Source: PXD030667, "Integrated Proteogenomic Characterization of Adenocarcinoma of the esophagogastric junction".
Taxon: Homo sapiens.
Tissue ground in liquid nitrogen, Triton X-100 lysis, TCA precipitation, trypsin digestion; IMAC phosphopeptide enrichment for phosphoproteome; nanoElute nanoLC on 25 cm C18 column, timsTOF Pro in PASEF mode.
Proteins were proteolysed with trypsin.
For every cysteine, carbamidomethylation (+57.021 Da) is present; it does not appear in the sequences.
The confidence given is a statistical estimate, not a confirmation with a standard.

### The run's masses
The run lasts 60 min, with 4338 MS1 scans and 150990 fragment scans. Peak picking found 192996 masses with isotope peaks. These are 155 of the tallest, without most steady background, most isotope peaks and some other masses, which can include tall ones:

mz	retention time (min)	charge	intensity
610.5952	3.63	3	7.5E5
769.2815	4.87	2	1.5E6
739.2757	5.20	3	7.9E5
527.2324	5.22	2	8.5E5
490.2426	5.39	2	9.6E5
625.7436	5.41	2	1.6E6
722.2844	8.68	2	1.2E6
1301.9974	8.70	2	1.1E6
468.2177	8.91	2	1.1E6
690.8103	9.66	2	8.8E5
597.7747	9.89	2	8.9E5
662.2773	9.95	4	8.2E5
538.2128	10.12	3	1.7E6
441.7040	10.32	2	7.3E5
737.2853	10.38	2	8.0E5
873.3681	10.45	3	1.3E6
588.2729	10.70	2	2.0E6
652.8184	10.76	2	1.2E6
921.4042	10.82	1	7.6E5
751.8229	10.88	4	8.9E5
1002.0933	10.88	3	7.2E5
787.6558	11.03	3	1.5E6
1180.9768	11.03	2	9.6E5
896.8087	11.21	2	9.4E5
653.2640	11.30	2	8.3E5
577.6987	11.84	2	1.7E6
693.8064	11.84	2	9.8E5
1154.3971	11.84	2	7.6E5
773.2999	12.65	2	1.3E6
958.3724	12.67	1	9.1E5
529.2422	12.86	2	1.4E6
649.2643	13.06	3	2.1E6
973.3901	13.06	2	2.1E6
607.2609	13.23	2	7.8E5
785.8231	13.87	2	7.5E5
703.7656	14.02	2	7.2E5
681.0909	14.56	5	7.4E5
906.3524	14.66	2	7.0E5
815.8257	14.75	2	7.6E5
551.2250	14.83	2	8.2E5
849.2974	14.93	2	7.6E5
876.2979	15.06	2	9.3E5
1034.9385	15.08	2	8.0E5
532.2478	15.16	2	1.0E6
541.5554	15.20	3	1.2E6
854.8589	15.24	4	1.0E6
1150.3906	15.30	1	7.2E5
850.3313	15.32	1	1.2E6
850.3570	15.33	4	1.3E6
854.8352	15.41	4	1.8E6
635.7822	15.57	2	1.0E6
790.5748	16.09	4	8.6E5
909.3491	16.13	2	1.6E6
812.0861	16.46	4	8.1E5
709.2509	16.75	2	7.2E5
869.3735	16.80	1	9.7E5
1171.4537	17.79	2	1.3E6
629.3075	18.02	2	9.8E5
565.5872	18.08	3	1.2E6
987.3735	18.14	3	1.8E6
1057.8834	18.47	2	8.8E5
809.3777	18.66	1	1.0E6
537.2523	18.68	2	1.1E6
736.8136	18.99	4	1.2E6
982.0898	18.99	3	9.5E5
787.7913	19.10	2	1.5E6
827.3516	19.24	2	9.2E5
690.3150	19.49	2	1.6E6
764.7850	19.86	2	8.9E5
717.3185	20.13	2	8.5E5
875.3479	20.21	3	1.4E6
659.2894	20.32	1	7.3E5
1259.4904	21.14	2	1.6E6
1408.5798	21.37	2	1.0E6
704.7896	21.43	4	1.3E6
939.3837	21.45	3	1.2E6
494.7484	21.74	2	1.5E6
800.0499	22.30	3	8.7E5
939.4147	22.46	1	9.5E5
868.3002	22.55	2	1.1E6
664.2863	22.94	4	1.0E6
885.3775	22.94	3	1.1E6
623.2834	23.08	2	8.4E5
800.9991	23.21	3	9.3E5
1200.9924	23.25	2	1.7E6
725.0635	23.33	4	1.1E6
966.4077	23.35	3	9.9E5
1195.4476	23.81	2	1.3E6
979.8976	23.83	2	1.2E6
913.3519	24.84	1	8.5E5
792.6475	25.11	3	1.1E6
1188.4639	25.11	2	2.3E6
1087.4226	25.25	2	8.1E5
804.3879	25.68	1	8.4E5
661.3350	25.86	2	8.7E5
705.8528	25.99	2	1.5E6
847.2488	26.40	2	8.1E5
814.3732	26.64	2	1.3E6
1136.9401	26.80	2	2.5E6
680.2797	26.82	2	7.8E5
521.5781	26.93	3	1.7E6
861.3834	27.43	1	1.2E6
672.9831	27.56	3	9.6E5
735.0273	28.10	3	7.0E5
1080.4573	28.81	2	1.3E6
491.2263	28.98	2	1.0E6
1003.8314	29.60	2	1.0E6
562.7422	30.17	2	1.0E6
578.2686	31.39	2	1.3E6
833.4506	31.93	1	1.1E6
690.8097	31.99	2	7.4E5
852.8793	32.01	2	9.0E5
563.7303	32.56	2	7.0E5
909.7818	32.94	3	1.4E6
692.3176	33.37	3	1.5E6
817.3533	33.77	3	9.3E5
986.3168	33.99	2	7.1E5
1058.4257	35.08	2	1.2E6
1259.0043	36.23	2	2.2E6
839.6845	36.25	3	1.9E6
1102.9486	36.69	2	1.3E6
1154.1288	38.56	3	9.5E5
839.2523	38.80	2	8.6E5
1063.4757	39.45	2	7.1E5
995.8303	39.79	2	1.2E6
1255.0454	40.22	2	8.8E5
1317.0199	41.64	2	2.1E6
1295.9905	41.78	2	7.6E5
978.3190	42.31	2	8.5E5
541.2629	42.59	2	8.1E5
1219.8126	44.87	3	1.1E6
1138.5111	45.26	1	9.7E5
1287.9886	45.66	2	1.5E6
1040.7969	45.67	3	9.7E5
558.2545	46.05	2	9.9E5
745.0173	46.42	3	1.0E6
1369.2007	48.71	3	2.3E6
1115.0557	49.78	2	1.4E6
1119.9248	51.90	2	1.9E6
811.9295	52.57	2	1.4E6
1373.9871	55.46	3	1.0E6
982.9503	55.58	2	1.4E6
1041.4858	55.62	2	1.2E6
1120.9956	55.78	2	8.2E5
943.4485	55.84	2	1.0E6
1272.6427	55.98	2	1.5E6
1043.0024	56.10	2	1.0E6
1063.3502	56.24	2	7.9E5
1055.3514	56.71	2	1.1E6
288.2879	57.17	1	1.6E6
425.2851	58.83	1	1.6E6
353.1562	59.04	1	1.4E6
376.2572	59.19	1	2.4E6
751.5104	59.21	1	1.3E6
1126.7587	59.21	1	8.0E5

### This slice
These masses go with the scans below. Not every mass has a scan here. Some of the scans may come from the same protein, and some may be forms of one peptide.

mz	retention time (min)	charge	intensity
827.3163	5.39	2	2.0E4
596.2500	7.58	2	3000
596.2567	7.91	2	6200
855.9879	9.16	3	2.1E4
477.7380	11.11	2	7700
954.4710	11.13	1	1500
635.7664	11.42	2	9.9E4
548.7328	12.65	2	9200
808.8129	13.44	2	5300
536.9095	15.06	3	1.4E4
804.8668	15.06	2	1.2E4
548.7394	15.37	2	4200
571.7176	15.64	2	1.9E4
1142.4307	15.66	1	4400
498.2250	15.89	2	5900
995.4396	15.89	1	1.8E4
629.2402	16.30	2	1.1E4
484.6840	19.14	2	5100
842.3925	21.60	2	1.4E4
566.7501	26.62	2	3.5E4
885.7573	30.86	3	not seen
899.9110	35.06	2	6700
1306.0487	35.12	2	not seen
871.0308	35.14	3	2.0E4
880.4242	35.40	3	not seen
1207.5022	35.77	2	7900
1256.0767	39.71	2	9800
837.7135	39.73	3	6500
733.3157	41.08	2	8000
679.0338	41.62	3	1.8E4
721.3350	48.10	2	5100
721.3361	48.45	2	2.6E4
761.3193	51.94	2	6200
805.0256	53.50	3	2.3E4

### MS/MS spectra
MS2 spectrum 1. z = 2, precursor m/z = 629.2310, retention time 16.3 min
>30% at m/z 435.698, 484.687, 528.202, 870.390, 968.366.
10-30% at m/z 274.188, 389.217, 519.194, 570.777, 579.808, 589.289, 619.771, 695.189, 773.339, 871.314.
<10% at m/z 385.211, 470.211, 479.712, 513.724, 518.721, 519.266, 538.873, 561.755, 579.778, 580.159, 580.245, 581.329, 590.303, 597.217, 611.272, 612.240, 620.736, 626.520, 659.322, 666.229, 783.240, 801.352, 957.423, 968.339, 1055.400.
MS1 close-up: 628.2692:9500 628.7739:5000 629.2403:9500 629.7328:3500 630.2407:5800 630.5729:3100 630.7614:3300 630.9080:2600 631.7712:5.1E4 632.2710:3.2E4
ID: DSSPDS(ph)AEDVR
Posterior probability: 0.99
Protein: Alpha-2-HS-glycoprotein (AHSG, P02765)
Peak labels:
ion	m/z
y2	274.188
y3	389.217
y8-H3PO4(2+)	435.698
y8(2+)	484.687
y9-H2O(2+)	519.194
y9(2+)	528.202
PDS(ph)AE internal	580.159
precursor-H3PO4(2+)	580.245
y5	589.289
PDS(ph)AED internal	695.189
y7-H3PO4	773.339
y8-H3PO4	870.390
y7	871.314
y9-H3PO4	957.423
y8	968.366
y9	1055.400

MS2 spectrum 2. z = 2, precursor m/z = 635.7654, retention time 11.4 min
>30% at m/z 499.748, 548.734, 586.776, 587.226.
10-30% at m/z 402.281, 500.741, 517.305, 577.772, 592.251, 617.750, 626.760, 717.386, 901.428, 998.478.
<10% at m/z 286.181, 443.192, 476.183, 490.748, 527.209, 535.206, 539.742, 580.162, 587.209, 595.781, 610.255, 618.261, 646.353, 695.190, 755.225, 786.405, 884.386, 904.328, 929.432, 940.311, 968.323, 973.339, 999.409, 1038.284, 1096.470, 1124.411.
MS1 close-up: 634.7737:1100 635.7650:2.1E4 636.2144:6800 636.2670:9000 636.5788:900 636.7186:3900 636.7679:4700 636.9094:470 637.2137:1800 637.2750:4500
ID: SSPDS(ph)AEDVRK
Posterior probability: 0.99
Protein: Alpha-2-HS-glycoprotein (AHSG, P02765)
Peak labels:
ion	m/z
y3	402.281
y9-H3PO4(2+)	499.748
y4	517.305
b6-H3PO4	527.209
y9(2+)	548.734
PDS(ph)AE internal	580.162
precursor-H3PO4(2+)	586.776
y10(2+)	592.251
precursor-H2O(2+)	626.760
y5	646.353
PDS(ph)AED internal	695.190
y6	717.386
y7-H3PO4	786.405
y7	884.386
y8-H3PO4	901.428
b9	968.323
y9-H3PO4	998.478
y8	999.409
y9	1096.470
b10	1124.411

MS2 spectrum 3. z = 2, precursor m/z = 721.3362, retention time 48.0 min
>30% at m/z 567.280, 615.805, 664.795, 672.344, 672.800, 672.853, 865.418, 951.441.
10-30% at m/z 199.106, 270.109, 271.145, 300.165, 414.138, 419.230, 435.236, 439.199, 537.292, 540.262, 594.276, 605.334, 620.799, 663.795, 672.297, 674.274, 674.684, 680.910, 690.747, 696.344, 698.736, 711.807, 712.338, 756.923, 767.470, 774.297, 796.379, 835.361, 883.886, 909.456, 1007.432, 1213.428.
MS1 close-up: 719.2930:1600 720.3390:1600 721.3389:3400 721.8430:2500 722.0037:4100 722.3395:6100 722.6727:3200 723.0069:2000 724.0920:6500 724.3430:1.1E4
ID: LPS(ph)LSGSDGIPYR
Posterior probability: 0.95
Protein: Ephrin type-A receptor 1 (EPHA1, P21709)
Peak labels:
ion	m/z
y3	435.236
b6-H3PO4	537.292
y11-H3PO4(2+)	567.280
y5	605.334
y12-H3PO4(2+)	615.805
y12(2+)	664.795
precursor-H3PO4(2+)	672.344
b9-H3PO4	796.379
b10-H3PO4	909.456
y9	951.441
b10	1007.432

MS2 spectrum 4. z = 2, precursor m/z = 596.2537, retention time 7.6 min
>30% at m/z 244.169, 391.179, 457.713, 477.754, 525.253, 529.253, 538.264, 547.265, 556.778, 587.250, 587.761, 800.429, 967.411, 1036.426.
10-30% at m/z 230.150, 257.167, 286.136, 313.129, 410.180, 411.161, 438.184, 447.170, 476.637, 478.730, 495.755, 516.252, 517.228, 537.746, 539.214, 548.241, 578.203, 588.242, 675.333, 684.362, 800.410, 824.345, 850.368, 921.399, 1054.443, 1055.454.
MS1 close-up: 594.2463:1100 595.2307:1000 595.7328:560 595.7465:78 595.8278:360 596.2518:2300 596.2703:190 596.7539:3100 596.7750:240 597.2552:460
ID: HSS(ph)PSSPTSPK
Posterior probability: 0.75
Also possible: HS(ph)SPSSPTSPK (0.10)
Protein: Cyclin-dependent kinase 14 (CDK14, O94921)
Peak labels, taking the likeliest candidate:
ion	m/z
y2	244.169
b4-H3PO4	391.179
y10-H3PO4(2+)	478.730
precursor-H3PO4(2+)	547.265
precursor-H2O(2+)	587.250
y8	800.410
b9-H3PO4	850.368
y9	967.411
y10-H2O	1036.426
y10	1054.443

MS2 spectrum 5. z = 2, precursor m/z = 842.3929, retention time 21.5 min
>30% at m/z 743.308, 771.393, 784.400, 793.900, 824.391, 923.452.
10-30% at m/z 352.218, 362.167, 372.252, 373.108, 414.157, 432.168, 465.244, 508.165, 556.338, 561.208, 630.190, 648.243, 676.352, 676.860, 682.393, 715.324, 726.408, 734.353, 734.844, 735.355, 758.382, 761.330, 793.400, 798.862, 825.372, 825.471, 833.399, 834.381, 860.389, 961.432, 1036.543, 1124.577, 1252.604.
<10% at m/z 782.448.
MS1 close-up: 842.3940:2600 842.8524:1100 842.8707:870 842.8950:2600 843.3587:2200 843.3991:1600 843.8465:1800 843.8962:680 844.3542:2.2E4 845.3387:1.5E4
ID: SESQESLVTS(ph)PSKPK
Posterior probability: 0.90
Protein: Putative Polycomb group protein ASXL2 (ASXL2, Q76L83)
Peak labels:
ion	m/z
y3	372.252
b4-H2O	414.157
b4	432.168
y5	556.338
b5	561.208
b6	648.243
y7-H3PO4	726.408
y13(2+)	734.353
b7-H2O	743.308
b7	761.330
precursor-H3PO4(2+)	793.400
y14(2+)	798.862
y7	824.391
y8-H3PO4	825.471
precursor-H2O(2+)	833.399
b8	860.389
y8	923.452
b9	961.432
y9	1036.543
y11	1252.604

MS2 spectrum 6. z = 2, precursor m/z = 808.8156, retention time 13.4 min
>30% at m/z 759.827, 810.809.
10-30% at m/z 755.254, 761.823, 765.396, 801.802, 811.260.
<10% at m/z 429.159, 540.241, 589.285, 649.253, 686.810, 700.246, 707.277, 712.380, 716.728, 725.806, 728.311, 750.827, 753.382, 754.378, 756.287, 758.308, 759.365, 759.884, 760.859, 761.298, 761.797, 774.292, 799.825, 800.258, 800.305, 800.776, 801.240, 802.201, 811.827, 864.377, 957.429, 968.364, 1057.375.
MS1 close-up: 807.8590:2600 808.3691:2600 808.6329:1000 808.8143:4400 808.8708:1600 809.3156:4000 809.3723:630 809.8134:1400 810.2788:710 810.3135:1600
ID: AKCDSSPDS(ph)AEDVR
Posterior probability: 0.70
Also possible: something unlisted (0.30)
Protein: Alpha-2-HS-glycoprotein (AHSG, P02765), if the peptide is right
Peak labels:
ion	m/z
y5	589.285
b6	649.253
y12-H2O(2+)	700.246
b7-H2O	728.311
y6	756.287
precursor-H3PO4(2+)	759.827
precursor-H2O(2+)	799.825
precursor-NH3(2+)	800.305
y9-H3PO4	957.429
y8	968.364

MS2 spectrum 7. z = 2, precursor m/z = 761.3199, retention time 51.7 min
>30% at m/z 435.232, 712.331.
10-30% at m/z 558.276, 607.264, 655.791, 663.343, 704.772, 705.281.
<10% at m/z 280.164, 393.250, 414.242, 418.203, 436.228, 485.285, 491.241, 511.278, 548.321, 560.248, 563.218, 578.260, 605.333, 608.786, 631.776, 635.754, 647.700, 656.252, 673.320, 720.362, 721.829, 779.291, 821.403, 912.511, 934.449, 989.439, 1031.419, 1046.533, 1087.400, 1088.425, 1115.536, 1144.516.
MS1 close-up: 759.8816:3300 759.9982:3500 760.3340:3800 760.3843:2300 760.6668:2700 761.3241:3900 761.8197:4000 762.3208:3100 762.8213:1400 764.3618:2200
Relative to scan 3, this peptide measures about 79.97 Da heavier. Recurring here: scan 3's y3 and y5. Shifted by that mass, divided by the ion's charge: scan 3's b10 to 1087.400, y9 to 1031.419, y12(2+) to 704.772.
ID: LPS(ph)LS(ph)GSDGIPYR
Posterior probability: 0.50
Also possible: LPS(ph)LSGS(ph)DGIPYR (0.45)
Protein: Ephrin type-A receptor 1 (EPHA1, P21709)
Peak labels, taking the likeliest candidate:
ion	m/z
b3-H3PO4	280.164
b4-H3PO4	393.250
y3-NH3	418.203
y3	435.232
y4	548.321
b5-H3PO4	560.248
y5	605.333
y11-H3PO4(2+)	607.264
y12-H3PO4(2+)	655.791
y11(2+)	656.252
y12(2+)	704.772
precursor-H3PO4(2+)	712.331
y6	720.362
b10-H3PO4	989.439
y9	1031.419
y10-H3PO4	1046.533
b10	1087.400
y10	1144.516

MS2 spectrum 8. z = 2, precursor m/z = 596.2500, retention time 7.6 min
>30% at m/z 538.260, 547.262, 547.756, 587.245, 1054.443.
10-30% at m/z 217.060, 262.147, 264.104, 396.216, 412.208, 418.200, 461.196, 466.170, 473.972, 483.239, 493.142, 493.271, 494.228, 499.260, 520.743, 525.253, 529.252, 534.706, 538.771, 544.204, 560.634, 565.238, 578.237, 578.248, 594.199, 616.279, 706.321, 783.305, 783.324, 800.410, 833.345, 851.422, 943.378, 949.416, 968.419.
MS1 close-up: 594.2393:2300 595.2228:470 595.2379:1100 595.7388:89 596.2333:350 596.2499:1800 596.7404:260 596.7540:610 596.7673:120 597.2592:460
ID: HSS(ph)PSSPTSPK
Posterior probability: 0.55
Also possible: HS(ph)SPSSPTSPK (0.30); something unlisted (0.15)
Protein: Cyclin-dependent kinase 14 (CDK14, O94921)
Peak labels, taking the likeliest candidate:
ion	m/z
precursor-H3PO4(2+)	547.262
b6-H3PO4	565.238
precursor-H2O(2+)	587.245
y8	800.410
y9-H2O	949.416
y10	1054.443

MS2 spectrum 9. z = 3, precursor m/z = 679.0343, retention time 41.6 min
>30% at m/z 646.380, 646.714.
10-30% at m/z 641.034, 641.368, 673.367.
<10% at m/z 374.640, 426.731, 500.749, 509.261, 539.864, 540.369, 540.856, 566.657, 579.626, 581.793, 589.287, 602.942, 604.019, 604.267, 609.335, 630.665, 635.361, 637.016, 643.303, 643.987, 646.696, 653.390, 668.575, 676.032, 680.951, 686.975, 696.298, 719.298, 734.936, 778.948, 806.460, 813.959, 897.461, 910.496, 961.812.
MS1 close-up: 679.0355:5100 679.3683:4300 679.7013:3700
ID: KIS(ph)ASEFDRPLRPIVVK
Posterior probability: 0.70
Also possible: KISAS(ph)EFDRPLRPIVVK (0.15)
Protein: cGMP-specific 3',5'-cyclic phosphodiesterase (PDE5A, O76074)
Peak labels, taking the likeliest candidate:
ion	m/z
precursor-H3PO4(3+)	646.380
precursor-H3PO4(3+) M+1	646.714
precursor-NH3(3+)	673.367
b6	696.298
y12(2+)	734.936
y14(2+)	813.959
y15(2+)	897.461

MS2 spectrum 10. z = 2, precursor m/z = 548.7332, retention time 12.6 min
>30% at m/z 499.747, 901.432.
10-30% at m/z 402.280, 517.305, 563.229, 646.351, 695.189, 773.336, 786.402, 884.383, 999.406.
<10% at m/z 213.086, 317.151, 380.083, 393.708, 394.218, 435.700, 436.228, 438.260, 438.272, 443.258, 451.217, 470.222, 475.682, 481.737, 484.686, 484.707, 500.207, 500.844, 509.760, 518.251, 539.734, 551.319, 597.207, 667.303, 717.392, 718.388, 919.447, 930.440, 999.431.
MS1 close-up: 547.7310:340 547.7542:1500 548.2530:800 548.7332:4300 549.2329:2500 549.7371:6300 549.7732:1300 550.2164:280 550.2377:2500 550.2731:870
Compared with scan 2, the neutral mass is about 174.06 Da lighter. The peaks in common include that scan's y3, y4, y5, y6, y7 and y8.
ID: PDS(ph)AEDVRK
Posterior probability: 0.99
Protein: Alpha-2-HS-glycoprotein (AHSG, P02765)
Peak labels:
ion	m/z
b2	213.086
b3	380.083
y7-H3PO4(2+)	393.708
y3	402.280
y8-H3PO4(2+)	451.217
b8(2+)	475.682
precursor-H3PO4(2+)	499.747
y8(2+)	500.207
y4	517.305
precursor-H2O(2+)	539.734
b6-H3PO4	597.207
y5	646.351
b6	695.189
y6	717.392
y7-H3PO4	786.402
y7	884.383
y8-H3PO4	901.432
y8	999.406

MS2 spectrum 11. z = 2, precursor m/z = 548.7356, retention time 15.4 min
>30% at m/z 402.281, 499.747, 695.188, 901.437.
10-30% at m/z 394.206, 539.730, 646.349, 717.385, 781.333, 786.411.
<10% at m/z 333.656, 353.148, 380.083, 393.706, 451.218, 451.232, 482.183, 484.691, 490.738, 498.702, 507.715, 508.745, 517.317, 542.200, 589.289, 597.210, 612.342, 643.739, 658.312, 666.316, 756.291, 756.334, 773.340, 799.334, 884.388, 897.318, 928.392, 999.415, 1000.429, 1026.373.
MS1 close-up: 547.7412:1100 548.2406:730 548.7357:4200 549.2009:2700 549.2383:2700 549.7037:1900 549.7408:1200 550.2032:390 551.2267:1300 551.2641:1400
The same precursor as scan 10, but 3 min later. Recurring here: scan 10's b3, b6, y3, y5, y6, y7 and y8.
ID: PDS(ph)AEDVRK
Posterior probability: 0.99
Protein: Alpha-2-HS-glycoprotein (AHSG, P02765)
Peak labels:
ion	m/z
b4-H3PO4	353.148
b3	380.083
y7-H3PO4(2+)	393.706
y3	402.281
y8-H3PO4(2+)	451.218
b5-H3PO4	482.183
precursor-H3PO4(2+)	499.747
precursor-H2O(2+)	539.730
b6-H3PO4	597.210
y5	646.349
b6	695.188
y6	717.385
y7-H3PO4	786.411
y7	884.388
y8-H3PO4	901.437
y8	999.415

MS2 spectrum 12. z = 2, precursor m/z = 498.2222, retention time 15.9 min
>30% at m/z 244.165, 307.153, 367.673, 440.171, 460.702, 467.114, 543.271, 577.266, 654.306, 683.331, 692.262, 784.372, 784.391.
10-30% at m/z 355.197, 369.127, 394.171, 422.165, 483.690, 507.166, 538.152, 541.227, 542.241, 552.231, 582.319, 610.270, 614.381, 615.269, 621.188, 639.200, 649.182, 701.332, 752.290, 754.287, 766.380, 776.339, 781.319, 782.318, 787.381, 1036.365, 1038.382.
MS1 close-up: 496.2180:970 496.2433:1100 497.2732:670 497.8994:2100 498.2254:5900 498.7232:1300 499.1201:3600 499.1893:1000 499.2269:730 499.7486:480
ID: LTAS(ph)PSDPK
Posterior probability: 0.98
Protein: Putative Polycomb group protein ASXL2 (ASXL2, Q76L83)
Peak labels:
ion	m/z
y2	244.165
b4-H3PO4	355.197
S(ph)PSD internal	467.114
y5	543.271
b7-H3PO4	654.306
y7-H3PO4	683.331
y6-H2O	692.262
b7	752.290
y7	781.319
y8-H3PO4	784.391

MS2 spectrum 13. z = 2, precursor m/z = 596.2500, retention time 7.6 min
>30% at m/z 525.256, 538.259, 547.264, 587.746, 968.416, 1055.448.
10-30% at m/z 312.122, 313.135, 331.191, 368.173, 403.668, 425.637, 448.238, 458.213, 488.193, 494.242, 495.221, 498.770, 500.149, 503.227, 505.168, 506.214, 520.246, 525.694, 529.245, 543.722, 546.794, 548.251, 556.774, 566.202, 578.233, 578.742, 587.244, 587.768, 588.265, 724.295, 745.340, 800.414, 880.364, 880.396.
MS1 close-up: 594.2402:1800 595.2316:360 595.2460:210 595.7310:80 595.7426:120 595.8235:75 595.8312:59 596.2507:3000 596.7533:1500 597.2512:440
ID: HSS(ph)PSSPTSPK
Posterior probability: 0.30
Also possible: HS(ph)SPSSPTSPK (0.30); something unlisted (0.40)
Protein: Cyclin-dependent kinase 14 (CDK14, O94921), if the peptide is right
Peak labels, taking the likeliest candidate:
ion	m/z
precursor-H3PO4(2+)	547.264
precursor-H2O(2+)	587.244
precursor-NH3(2+)	587.746
y8	800.414

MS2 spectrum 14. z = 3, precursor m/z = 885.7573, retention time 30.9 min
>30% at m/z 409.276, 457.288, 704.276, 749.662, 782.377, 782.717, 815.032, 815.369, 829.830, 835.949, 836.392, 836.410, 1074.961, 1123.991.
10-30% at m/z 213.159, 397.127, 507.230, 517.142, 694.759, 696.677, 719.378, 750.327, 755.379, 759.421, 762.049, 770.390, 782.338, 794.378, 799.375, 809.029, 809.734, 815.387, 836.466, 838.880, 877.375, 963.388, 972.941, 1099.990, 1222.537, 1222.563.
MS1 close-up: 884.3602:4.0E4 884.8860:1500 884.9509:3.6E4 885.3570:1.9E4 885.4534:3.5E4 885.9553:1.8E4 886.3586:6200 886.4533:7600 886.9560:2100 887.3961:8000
ID: IVPVVSQSECKEEALQM(ox)SS(ph)PGRK
Posterior probability: 0.45
Also possible: IVPVVSQSECKEEALQM(ox)S(ph)SPGRK (0.10); something unlisted (0.45)
Protein: Putative Polycomb group protein ASXL2 (ASXL2, Q76L83), if the peptide is right
Peak labels, taking the likeliest candidate:
ion	m/z
b2	213.159
b4	409.276
y4	457.288
y21(3+)	815.032
y21(3+) M+1	815.369
b19(2+)	1099.990
y19(2+)	1123.991

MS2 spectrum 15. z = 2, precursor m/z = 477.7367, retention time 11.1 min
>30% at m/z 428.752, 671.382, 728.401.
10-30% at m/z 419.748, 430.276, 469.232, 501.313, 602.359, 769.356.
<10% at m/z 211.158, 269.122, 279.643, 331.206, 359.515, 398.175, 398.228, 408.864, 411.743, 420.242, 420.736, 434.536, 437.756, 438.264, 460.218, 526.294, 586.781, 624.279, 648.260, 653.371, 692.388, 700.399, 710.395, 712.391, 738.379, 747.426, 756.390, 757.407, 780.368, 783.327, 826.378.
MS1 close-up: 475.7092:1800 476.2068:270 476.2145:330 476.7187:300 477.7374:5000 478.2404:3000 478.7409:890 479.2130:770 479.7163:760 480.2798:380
ID: KGS(ph)TAVGVR
Posterior probability: 0.98
Protein: Proteasome subunit alpha type-7 (PSMA7, O14818)
Peak labels:
ion	m/z
y3	331.206
precursor-H3PO4(2+)	428.752
y4	430.276
precursor-NH3(2+)	469.232
y5	501.313
b6-H3PO4	526.294
y6	602.359
b6	624.279
y7-H3PO4	671.382
y8-H3PO4	728.401
y7	769.356
b8	780.368
y8	826.378

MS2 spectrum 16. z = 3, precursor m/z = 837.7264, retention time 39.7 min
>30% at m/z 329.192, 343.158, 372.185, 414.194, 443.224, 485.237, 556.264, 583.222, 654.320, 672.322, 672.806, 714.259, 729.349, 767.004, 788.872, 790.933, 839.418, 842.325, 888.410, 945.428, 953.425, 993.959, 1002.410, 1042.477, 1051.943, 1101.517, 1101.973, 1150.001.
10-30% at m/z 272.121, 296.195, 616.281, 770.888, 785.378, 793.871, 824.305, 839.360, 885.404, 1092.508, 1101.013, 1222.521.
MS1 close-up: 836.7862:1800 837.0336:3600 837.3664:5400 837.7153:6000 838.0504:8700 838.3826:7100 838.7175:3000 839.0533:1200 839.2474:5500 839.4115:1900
ID: IVPVVSQSECKEEALQMSS(ph)PGR
Posterior probability: 0.80
Also possible: IVPVVSQSECKEEALQMS(ph)SPGR (0.05)
Protein: Putative Polycomb group protein ASXL2 (ASXL2, Q76L83)
Peak labels, taking the likeliest candidate:
ion	m/z
VPV internal	296.195
y3	329.192
y5	583.222
y6-H3PO4	616.281
y6	714.259
y20(3+)	767.004
y7-H2O	824.305
y7	842.325
y17-H3PO4(2+)	953.425
y17(2+)	1002.410
y18(2+)	1051.943
y20-H3PO4(2+)	1101.013
y20-H3PO4(2+) M+1	1101.517
y20(2+)	1150.001

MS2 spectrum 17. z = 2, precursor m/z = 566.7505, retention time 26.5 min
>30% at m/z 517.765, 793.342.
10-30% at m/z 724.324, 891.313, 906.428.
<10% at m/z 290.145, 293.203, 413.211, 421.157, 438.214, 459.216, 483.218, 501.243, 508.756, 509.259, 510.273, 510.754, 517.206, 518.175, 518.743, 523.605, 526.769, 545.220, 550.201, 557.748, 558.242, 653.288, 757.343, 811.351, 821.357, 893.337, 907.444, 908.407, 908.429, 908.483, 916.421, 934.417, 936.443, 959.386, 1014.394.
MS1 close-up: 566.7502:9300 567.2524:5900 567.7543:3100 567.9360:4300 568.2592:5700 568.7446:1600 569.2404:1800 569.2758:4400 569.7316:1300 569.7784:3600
ID: KIS(ph)ASEFDR
Posterior probability: 0.99
Protein: cGMP-specific 3',5'-cyclic phosphodiesterase (PDE5A, O76074)
Peak labels:
ion	m/z
y2	290.145
precursor-H3PO4(2+)	517.765
precursor-H2O(2+)	557.748
precursor-NH3(2+)	558.242
y5	653.288
y6	724.324
y7-H3PO4	793.342
y7	891.313
y8-H3PO4	906.428

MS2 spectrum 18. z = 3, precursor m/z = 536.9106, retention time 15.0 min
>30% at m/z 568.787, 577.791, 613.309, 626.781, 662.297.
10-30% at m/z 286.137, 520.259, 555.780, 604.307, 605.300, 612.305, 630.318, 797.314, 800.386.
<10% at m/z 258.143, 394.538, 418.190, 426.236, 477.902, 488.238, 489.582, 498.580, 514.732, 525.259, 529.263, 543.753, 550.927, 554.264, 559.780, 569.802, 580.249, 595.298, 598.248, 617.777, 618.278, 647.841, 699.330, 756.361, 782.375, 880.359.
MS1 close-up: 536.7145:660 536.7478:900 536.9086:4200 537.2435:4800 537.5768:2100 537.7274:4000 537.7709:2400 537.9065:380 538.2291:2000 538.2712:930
ID: DGLAPEKTS(ph)PDRDK
Posterior probability: 0.90
Protein: Arginine/serine-rich coiled-coil protein 2 (RSRC2, Q7L4I2)
Peak labels:
ion	m/z
a3	258.143
b3	286.137
y9-H3PO4(2+)	529.263
y10-H3PO4(2+)	577.791
y5-H2O	612.305
y11-H3PO4(2+)	613.309
y10-H2O(2+)	617.777
y10-H2O(2+) M+1	618.278
y10(2+)	626.781
y5	630.318
y11(2+)	662.297
y6	797.314
y7-H3PO4	800.386
y7-H2O	880.359

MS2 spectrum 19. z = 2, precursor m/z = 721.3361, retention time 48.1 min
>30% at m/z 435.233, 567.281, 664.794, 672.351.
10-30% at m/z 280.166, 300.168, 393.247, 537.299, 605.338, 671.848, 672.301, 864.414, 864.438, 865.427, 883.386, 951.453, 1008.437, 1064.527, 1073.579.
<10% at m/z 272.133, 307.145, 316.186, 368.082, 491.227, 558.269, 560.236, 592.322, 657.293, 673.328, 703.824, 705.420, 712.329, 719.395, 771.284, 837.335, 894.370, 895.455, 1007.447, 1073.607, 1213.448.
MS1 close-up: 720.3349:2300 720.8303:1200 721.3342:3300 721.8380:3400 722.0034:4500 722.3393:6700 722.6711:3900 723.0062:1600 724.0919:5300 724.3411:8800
The same precursor as scan 3 and at about the same time. Recurring here: scan 3's b10, y3, y5, y9 and y12(2+).
ID: LPS(ph)LSGSDGIPYR
Posterior probability: 0.99
Protein: Ephrin type-A receptor 1 (EPHA1, P21709)
Peak labels:
ion	m/z
b3-H3PO4	280.166
b4-H3PO4	393.247
y3	435.233
b4	491.227
b6-H3PO4	537.299
y11-H3PO4(2+)	567.281
y5	605.338
y12(2+)	664.794
precursor-H3PO4(2+)	672.351
precursor-H2O(2+)	712.329
b8	837.335
y8	864.414
b9	894.370
y9	951.453
b10	1007.447
y10	1064.527

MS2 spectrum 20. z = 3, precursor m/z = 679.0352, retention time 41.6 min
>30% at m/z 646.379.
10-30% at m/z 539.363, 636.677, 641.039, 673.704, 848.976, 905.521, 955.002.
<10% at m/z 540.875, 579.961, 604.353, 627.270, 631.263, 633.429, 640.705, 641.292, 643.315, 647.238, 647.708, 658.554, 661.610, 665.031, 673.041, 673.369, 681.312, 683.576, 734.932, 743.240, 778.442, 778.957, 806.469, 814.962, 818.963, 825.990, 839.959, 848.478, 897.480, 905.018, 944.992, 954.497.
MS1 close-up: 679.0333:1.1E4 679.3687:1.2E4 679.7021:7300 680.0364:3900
ID: KIS(ph)ASEFDRPLRPIVVK
Posterior probability: 0.75
Also possible: KISAS(ph)EFDRPLRPIVVK (0.10)
Protein: cGMP-specific 3',5'-cyclic phosphodiesterase (PDE5A, O76074)
Peak labels, taking the likeliest candidate:
ion	m/z
y9(2+)	539.363
precursor-H3PO4(3+)	646.379
precursor-H2O(3+)	673.041
precursor-NH3(3+)	673.369
y12(2+)	734.932
y13(2+)	778.442
y15-H3PO4(2+)	848.478
y15-H3PO4(2+) M+1	848.976
y15(2+)	897.480
y16-H3PO4(2+)	905.018
y16-H3PO4(2+) M+1	905.521
b16(2+)	944.992

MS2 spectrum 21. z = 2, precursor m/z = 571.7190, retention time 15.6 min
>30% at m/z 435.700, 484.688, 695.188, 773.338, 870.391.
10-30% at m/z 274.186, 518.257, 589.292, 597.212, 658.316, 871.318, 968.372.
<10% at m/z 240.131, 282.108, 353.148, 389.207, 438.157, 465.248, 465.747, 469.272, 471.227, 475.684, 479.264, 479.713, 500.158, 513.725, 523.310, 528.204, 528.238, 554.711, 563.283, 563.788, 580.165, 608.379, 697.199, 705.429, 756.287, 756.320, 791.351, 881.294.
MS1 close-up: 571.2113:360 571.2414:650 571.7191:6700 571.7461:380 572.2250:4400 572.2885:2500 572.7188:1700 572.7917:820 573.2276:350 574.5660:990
Compared with scan 1, this peptide measures about 115.02 Da lighter. Recurring here: that scan's y2, y3, y5, y7, y8, y8(2+) and y9(2+).
ID: SSPDS(ph)AEDVR
Posterior probability: 0.99
Protein: Alpha-2-HS-glycoprotein (AHSG, P02765)
Peak labels:
ion	m/z
y2	274.186
y3	389.207
y8-H3PO4(2+)	435.700
y8-H2O(2+)	475.684
y8(2+)	484.688
y4	518.257
y9(2+)	528.204
PDS(ph)AE internal	580.165
y5	589.292
y6-H3PO4	658.316
PDS(ph)AED internal	695.188
y6	756.287
y7-H3PO4	773.338
y8-H3PO4	870.391
y7	871.318
y8	968.372

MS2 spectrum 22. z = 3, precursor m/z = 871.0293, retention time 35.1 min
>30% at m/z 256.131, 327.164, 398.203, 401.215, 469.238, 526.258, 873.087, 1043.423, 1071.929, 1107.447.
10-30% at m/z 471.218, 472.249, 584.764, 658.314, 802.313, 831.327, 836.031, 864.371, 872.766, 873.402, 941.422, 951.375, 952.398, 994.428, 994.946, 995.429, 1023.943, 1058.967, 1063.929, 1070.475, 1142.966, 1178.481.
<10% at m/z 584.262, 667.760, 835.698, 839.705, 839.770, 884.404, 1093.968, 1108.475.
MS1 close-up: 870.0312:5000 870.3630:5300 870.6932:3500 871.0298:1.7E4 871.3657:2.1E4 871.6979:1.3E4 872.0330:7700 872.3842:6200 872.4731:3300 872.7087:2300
ID: (ac)-AAAAAAGPSPGSGPGDS(ph)PEGPEGEAPER
Posterior probability: 0.98
Protein: Vacuolar protein sorting-associated protein 51 homolog (VPS51, Q9UID3)
Peak labels:
ion	m/z
b3	256.131
b4	327.164
b5	398.203
y3	401.215
b6	469.238
y9(2+)	471.218
y4	472.249
b7	526.258
y11(2+)	584.262
y6	658.314
y12(2+)	667.760
y15(2+)	802.313
y8	884.404
y9	941.422
y19(2+)	951.375
y21-H3PO4(2+)	994.428
y21(2+)	1043.423
y10	1070.475
y22(2+)	1071.929
y24-H3PO4(2+)	1093.968
y23(2+)	1107.447
y24(2+)	1142.966
y25(2+)	1178.481

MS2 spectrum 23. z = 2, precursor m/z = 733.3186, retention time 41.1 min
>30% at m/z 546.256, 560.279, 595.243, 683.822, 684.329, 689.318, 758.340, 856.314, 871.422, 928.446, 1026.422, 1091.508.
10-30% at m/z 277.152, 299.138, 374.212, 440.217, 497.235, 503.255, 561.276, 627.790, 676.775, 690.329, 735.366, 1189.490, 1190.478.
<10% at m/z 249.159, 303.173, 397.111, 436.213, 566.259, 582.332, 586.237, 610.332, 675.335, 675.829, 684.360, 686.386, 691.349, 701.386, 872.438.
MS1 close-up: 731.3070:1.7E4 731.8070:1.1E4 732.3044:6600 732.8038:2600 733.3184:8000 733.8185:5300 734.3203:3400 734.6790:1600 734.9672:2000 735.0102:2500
ID: LYYGLS(ph)EGEAAGR
Posterior probability: 0.99
Protein: Vacuolar protein sorting-associated protein 51 homolog (VPS51, Q9UID3)
Peak labels:
ion	m/z
a2	249.159
b2	277.152
y3	303.173
y4	374.212
y9-H3PO4(2+)	436.213
b3	440.217
b4	497.235
y5	503.255
y11-H3PO4(2+)	546.256
y6	560.279
y11-H2O(2+)	586.237
y11(2+)	595.243
y12-H3PO4(2+)	627.790
y12(2+)	676.775
precursor-H3PO4(2+)	684.329
y7	689.318
y8-H3PO4	758.340
y8	856.314
y9-H3PO4	871.422
y10-H3PO4	928.446
y10	1026.422
y11-H3PO4	1091.508
y11	1189.490

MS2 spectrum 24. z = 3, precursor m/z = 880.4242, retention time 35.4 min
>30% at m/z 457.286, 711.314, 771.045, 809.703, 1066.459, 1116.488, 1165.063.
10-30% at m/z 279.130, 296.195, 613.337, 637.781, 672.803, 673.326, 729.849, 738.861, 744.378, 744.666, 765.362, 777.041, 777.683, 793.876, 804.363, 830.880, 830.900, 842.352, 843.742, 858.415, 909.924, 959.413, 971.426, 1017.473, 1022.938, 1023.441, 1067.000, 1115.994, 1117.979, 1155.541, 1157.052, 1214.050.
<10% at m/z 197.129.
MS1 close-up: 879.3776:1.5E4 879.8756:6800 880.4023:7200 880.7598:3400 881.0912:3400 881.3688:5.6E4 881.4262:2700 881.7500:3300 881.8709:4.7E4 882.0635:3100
ID: IVPVVSQSECKEEALQMSS(ph)PGRK
Posterior probability: 0.85
Also possible: something unlisted (0.15)
Protein: Putative Polycomb group protein ASXL2 (ASXL2, Q76L83)
Peak labels:
ion	m/z
VPV internal	296.195
y4	457.286
y6-H3PO4	613.337
y6	711.314
y7-H3PO4	744.378
y21(3+)	809.703
y7	842.352
y16-H3PO4(2+)	909.924
y18-H3PO4(2+)	1017.473
y17(2+)	1022.938
y17(2+) M+1	1023.441
y18(2+)	1066.459
y19-H3PO4(2+)	1067.000
y19(2+)	1115.994
y19(2+) M+1	1116.488
y21-H3PO4(2+)	1165.063
y21(2+)	1214.050

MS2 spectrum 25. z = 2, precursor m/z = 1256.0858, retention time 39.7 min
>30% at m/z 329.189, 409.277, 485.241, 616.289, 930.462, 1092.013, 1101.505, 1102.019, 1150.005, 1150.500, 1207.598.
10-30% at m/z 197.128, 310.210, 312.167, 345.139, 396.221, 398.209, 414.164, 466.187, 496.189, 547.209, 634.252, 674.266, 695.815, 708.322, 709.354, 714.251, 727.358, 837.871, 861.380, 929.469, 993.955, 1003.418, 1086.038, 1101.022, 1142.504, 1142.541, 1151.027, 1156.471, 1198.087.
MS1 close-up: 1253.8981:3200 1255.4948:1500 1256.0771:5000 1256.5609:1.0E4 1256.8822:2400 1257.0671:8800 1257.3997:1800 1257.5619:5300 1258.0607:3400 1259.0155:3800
Relative to scan 24, this peptide measures about 128.09 Da lighter. Moved by the same mass, divided by the ion's charge: that scan's y4 to 329.189 (y3 here), y7 to 714.251 (y6 here), y21(2+) to 1150.005 (y20(2+) here).
ID: IVPVVSQSECKEEALQMSS(ph)PGR
Posterior probability: 0.90
Protein: Putative Polycomb group protein ASXL2 (ASXL2, Q76L83)
Peak labels:
ion	m/z
b3	310.210
y3-NH3	312.167
y3	329.189
QSE internal	345.139
y4-H3PO4	398.209
b4	409.277
y5-H3PO4	485.241
y4	496.189
y6-H3PO4	616.289
y11-NH3(2+)	634.252
y6	714.251
y20-H3PO4(2+)	1101.022
y20(2+)	1150.005
y20(2+) M+1	1150.500

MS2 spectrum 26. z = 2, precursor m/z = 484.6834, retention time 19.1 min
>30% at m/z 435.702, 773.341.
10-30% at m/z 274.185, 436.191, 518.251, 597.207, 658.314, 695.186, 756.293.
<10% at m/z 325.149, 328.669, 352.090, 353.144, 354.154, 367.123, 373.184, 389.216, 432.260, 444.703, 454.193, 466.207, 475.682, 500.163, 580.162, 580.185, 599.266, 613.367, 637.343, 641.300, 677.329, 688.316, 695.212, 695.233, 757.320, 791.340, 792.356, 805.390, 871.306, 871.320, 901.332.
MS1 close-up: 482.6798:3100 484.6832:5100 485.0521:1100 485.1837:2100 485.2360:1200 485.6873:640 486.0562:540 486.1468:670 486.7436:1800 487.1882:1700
Against scan 10, the neutral mass is about 128.10 Da lighter. The peaks in common include that scan's b6. Moved by the same mass: that scan's y3 to 274.185 (y2 here), y4 to 389.216 (y3 here), y5 to 518.251 (y4 here), y7 to 756.293 (y6 here), y8 to 871.320 (y7 here).
ID: PDS(ph)AEDVR
Posterior probability: 0.99
Protein: Alpha-2-HS-glycoprotein (AHSG, P02765)
Peak labels:
ion	m/z
y2	274.185
a3	352.090
b4-H3PO4	353.144
y3	389.216
precursor-H3PO4(2+)	435.702
precursor-H2O(2+)	475.682
y4	518.251
b5	580.162
b6-H3PO4	597.207
y6-H3PO4	658.314
b6	695.186
y6	756.293
y7-H3PO4	773.341
y7	871.320

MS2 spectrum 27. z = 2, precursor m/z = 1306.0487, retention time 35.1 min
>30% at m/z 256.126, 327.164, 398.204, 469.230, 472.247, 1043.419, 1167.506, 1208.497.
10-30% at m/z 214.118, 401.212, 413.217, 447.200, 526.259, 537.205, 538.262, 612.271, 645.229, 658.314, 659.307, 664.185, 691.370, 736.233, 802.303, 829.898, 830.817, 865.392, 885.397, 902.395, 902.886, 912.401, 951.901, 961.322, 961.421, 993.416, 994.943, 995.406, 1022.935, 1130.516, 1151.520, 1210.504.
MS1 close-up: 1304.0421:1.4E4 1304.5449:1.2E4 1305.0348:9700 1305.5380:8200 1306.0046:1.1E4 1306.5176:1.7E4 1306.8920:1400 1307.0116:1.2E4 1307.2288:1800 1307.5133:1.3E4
The same neutral mass as scan 22, at another charge and at about the same time. Recurring here: scan 22's b5, b6, b7, y3, y4, y6, y15(2+) and y21(2+).
ID: (ac)-AAAAAAGPSPGSGPGDS(ph)PEGPEGEAPER
Posterior probability: 0.80
Also possible: (ac)-AAAAAAGPSPGS(ph)GPGDSPEGPEGEAPER (0.05); something unlisted (0.15)
Protein: Vacuolar protein sorting-associated protein 51 homolog (VPS51, Q9UID3)
Peak labels, taking the likeliest candidate:
ion	m/z
AAA internal	214.118
b3	256.126
b4	327.164
b5	398.204
y3	401.212
b6	469.230
y4	472.247
b7	526.259
y6	658.314
y15(2+)	802.303
y16(2+)	830.817
y19-H3PO4(2+)	902.395
y22-H3PO4(2+)	1022.935
y21(2+)	1043.419
y11	1167.506

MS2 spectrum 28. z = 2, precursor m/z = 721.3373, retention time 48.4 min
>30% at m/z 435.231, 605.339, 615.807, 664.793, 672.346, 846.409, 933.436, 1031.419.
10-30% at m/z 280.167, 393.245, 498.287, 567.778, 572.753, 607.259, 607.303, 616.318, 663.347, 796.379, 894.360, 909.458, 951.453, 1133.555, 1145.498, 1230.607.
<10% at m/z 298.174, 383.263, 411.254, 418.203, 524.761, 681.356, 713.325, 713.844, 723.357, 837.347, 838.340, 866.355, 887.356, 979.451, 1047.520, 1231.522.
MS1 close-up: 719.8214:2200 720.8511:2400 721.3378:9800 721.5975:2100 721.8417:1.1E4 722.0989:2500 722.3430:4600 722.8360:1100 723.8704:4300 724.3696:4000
The same precursor as scan 3 and at about the same time. A modification may sit on another residue here, which would move the fragments between the two sites. Recurring here: scan 3's y3, y5 and y12(2+).
ID: LPSLSGS(ph)DGIPYR
Posterior probability: 0.99
Protein: Ephrin type-A receptor 1 (EPHA1, P21709)
Peak labels:
ion	m/z
b3-H2O	280.167
b3	298.174
a4	383.263
b4-H2O	393.245
b4	411.254
y3-NH3	418.203
y3	435.231
b5	498.287
y10(2+)	572.753
y5	605.339
y11-H2O(2+)	607.259
y12-H3PO4(2+)	615.807
y12(2+)	664.793
precursor-H3PO4(2+)	672.346
b9-H3PO4	796.379
b8	837.347
y8-H3PO4	846.409
a9	866.355
y7	887.356
b9	894.360
b10-H3PO4	909.458
y9-H3PO4	933.436
y9	1031.419
y11-H3PO4	1133.555
y12-H3PO4	1230.607
y11	1231.522

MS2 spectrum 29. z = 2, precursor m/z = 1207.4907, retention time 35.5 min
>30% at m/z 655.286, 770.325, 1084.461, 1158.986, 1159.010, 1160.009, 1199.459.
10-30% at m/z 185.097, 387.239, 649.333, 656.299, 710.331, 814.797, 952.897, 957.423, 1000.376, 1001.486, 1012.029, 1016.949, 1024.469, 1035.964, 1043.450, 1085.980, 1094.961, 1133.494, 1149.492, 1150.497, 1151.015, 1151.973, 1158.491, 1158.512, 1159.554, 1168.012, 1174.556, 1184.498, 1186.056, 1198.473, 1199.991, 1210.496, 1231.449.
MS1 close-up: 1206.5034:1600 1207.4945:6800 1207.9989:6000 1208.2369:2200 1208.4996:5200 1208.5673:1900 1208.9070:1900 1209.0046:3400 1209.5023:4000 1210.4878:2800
ID: LMGIKS(ph)EDEAGCSSVDEESYK
Posterior probability: 0.85
Also possible: something unlisted (0.15)
Protein: Arginine/serine-rich coiled-coil protein 2 (RSRC2, Q7L4I2)
Peak labels:
ion	m/z
y5	655.286
b6	710.331
y6	770.325
y17(2+)	1000.376
y9	1043.450
precursor-H3PO4(2+)	1158.512
precursor-H2O(2+)	1198.473

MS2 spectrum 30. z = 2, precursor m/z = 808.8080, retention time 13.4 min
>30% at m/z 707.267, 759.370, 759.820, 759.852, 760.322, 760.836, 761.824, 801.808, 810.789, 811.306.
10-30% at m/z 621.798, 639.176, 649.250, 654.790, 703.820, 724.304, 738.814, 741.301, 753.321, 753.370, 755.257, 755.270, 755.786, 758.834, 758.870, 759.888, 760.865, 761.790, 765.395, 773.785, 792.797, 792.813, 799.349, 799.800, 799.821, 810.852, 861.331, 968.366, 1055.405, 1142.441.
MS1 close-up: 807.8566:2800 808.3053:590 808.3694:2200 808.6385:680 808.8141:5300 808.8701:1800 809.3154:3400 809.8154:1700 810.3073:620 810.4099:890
ID: AKCDSSPDS(ph)AEDVR
Posterior probability: 0.65
Also possible: something unlisted (0.35)
Protein: Alpha-2-HS-glycoprotein (AHSG, P02765), if the peptide is right
Peak labels:
ion	m/z
b6	649.250
y13-H3PO4(2+)	724.304
precursor-H3PO4(2+)	759.820
precursor-H2O(2+)	799.821
b8	861.331
y8	968.366
y9	1055.405
y10	1142.441

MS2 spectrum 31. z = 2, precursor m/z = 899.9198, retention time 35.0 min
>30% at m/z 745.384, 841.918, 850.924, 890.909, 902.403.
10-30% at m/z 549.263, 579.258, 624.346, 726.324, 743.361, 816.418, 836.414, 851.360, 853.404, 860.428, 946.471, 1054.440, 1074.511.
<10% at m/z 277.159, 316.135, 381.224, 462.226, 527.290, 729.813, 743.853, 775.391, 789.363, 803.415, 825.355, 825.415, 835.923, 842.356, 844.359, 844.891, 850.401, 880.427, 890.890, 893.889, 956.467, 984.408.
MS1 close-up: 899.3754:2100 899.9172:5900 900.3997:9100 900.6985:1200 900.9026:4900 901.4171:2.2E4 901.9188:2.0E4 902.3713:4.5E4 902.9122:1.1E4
ID: KSS(ph)LTQEEAPVSWEK
Posterior probability: 0.50
Also possible: KSSLT(ph)QEEAPVSWEK (0.25); KS(ph)SLTQEEAPVSWEK (0.10)
Protein: Putative Polycomb group protein ASXL2 (ASXL2, Q76L83)
Peak labels, taking the likeliest candidate:
ion	m/z
y3	462.226
y4	549.263
y13-H3PO4(2+)	743.361
y6	745.384
y7	816.418
precursor-H3PO4(2+)	850.924
precursor-H2O(2+)	890.909
b9-H3PO4	956.467
b9	1054.440
y9	1074.511

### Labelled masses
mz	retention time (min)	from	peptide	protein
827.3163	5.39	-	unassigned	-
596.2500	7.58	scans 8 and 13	HSS(ph)PSSPTSPK (site uncertain)	CDK14
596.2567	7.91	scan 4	HSS(ph)PSSPTSPK (site uncertain)	CDK14
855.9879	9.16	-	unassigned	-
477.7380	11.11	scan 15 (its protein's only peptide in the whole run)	KGS(ph)TAVGVR	PSMA7 (rests on one peptide)
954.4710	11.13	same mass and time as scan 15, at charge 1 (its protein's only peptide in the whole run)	KGS(ph)TAVGVR	PSMA7 (rests on one peptide)
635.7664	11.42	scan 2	SSPDS(ph)AEDVRK	AHSG
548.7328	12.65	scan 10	PDS(ph)AEDVRK	AHSG
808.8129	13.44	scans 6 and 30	AKCDSSPDS(ph)AEDVR (uncertain)	AHSG, if the peptide is right
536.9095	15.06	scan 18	DGLAPEKTS(ph)PDRDK	RSRC2
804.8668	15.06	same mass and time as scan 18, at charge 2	DGLAPEKTS(ph)PDRDK	RSRC2
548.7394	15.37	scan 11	PDS(ph)AEDVRK	AHSG
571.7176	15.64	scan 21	SSPDS(ph)AEDVR	AHSG
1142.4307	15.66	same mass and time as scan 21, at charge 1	SSPDS(ph)AEDVR	AHSG
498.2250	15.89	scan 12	LTAS(ph)PSDPK	ASXL2
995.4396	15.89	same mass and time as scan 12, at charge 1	LTAS(ph)PSDPK	ASXL2
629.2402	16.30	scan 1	DSSPDS(ph)AEDVR	AHSG
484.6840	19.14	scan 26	PDS(ph)AEDVR	AHSG
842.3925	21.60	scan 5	SESQESLVTS(ph)PSKPK	ASXL2
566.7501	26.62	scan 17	KIS(ph)ASEFDR	PDE5A
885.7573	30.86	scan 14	IVPVVSQSECKEEALQM(ox)SS(ph)PGRK (only a guess)	ASXL2, if the peptide is right
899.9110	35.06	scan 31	KSS(ph)LTQEEAPVSWEK (site uncertain)	ASXL2
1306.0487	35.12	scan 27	(ac)-AAAAAAGPSPGSGPGDS(ph)PEGPEGEAPER (site uncertain)	VPS51
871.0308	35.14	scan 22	(ac)-AAAAAAGPSPGSGPGDS(ph)PEGPEGEAPER	VPS51
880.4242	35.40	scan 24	IVPVVSQSECKEEALQMSS(ph)PGRK	ASXL2
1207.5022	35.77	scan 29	LMGIKS(ph)EDEAGCSSVDEESYK	RSRC2
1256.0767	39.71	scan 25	IVPVVSQSECKEEALQMSS(ph)PGR	ASXL2
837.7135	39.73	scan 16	IVPVVSQSECKEEALQMSS(ph)PGR (site uncertain)	ASXL2
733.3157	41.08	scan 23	LYYGLS(ph)EGEAAGR	VPS51
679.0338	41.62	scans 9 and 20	KIS(ph)ASEFDRPLRPIVVK (site uncertain)	PDE5A
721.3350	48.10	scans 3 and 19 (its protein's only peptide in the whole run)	LPS(ph)LSGSDGIPYR	EPHA1 (rests on one peptide)
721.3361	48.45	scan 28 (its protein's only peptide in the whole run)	LPSLSGS(ph)DGIPYR	EPHA1 (rests on one peptide)
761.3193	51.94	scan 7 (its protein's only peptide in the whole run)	LPS(ph)LS(ph)GSDGIPYR (site uncertain)	EPHA1 (rests on one peptide)
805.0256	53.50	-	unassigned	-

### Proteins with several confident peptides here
- Scans 1, 2, 10, 11, 21 and 26: 5 peptides of Alpha-2-HS-glycoprotein (AHSG, P02765). These scans cover residues 133-144 of its 367 residues. Scans 6 and 30 may belong here too.
- Scans 5, 12, 16, 24, 25 and 31: 5 peptides of Putative Polycomb group protein ASXL2 (ASXL2, Q76L83). These scans cover residues 392-400, 422-444, 515-529 and 569-583 of its 1435 residues. Scan 14 may belong here too.
- Scans 9, 17 and 20: 2 peptides of cGMP-specific 3',5'-cyclic phosphodiesterase (PDE5A, O76074). These scans cover residues 100-116 of its 875 residues.
- Scans 18 and 29: 2 peptides of Arginine/serine-rich coiled-coil protein 2 (RSRC2, Q7L4I2). These scans cover residues 9-22 and 371-391 of its 434 residues.
- Scans 22, 23 and 27: 2 peptides of Vacuolar protein sorting-associated protein 51 homolog (VPS51, Q9UID3). These scans cover residues 2-29 and 39-51 of its 782 residues.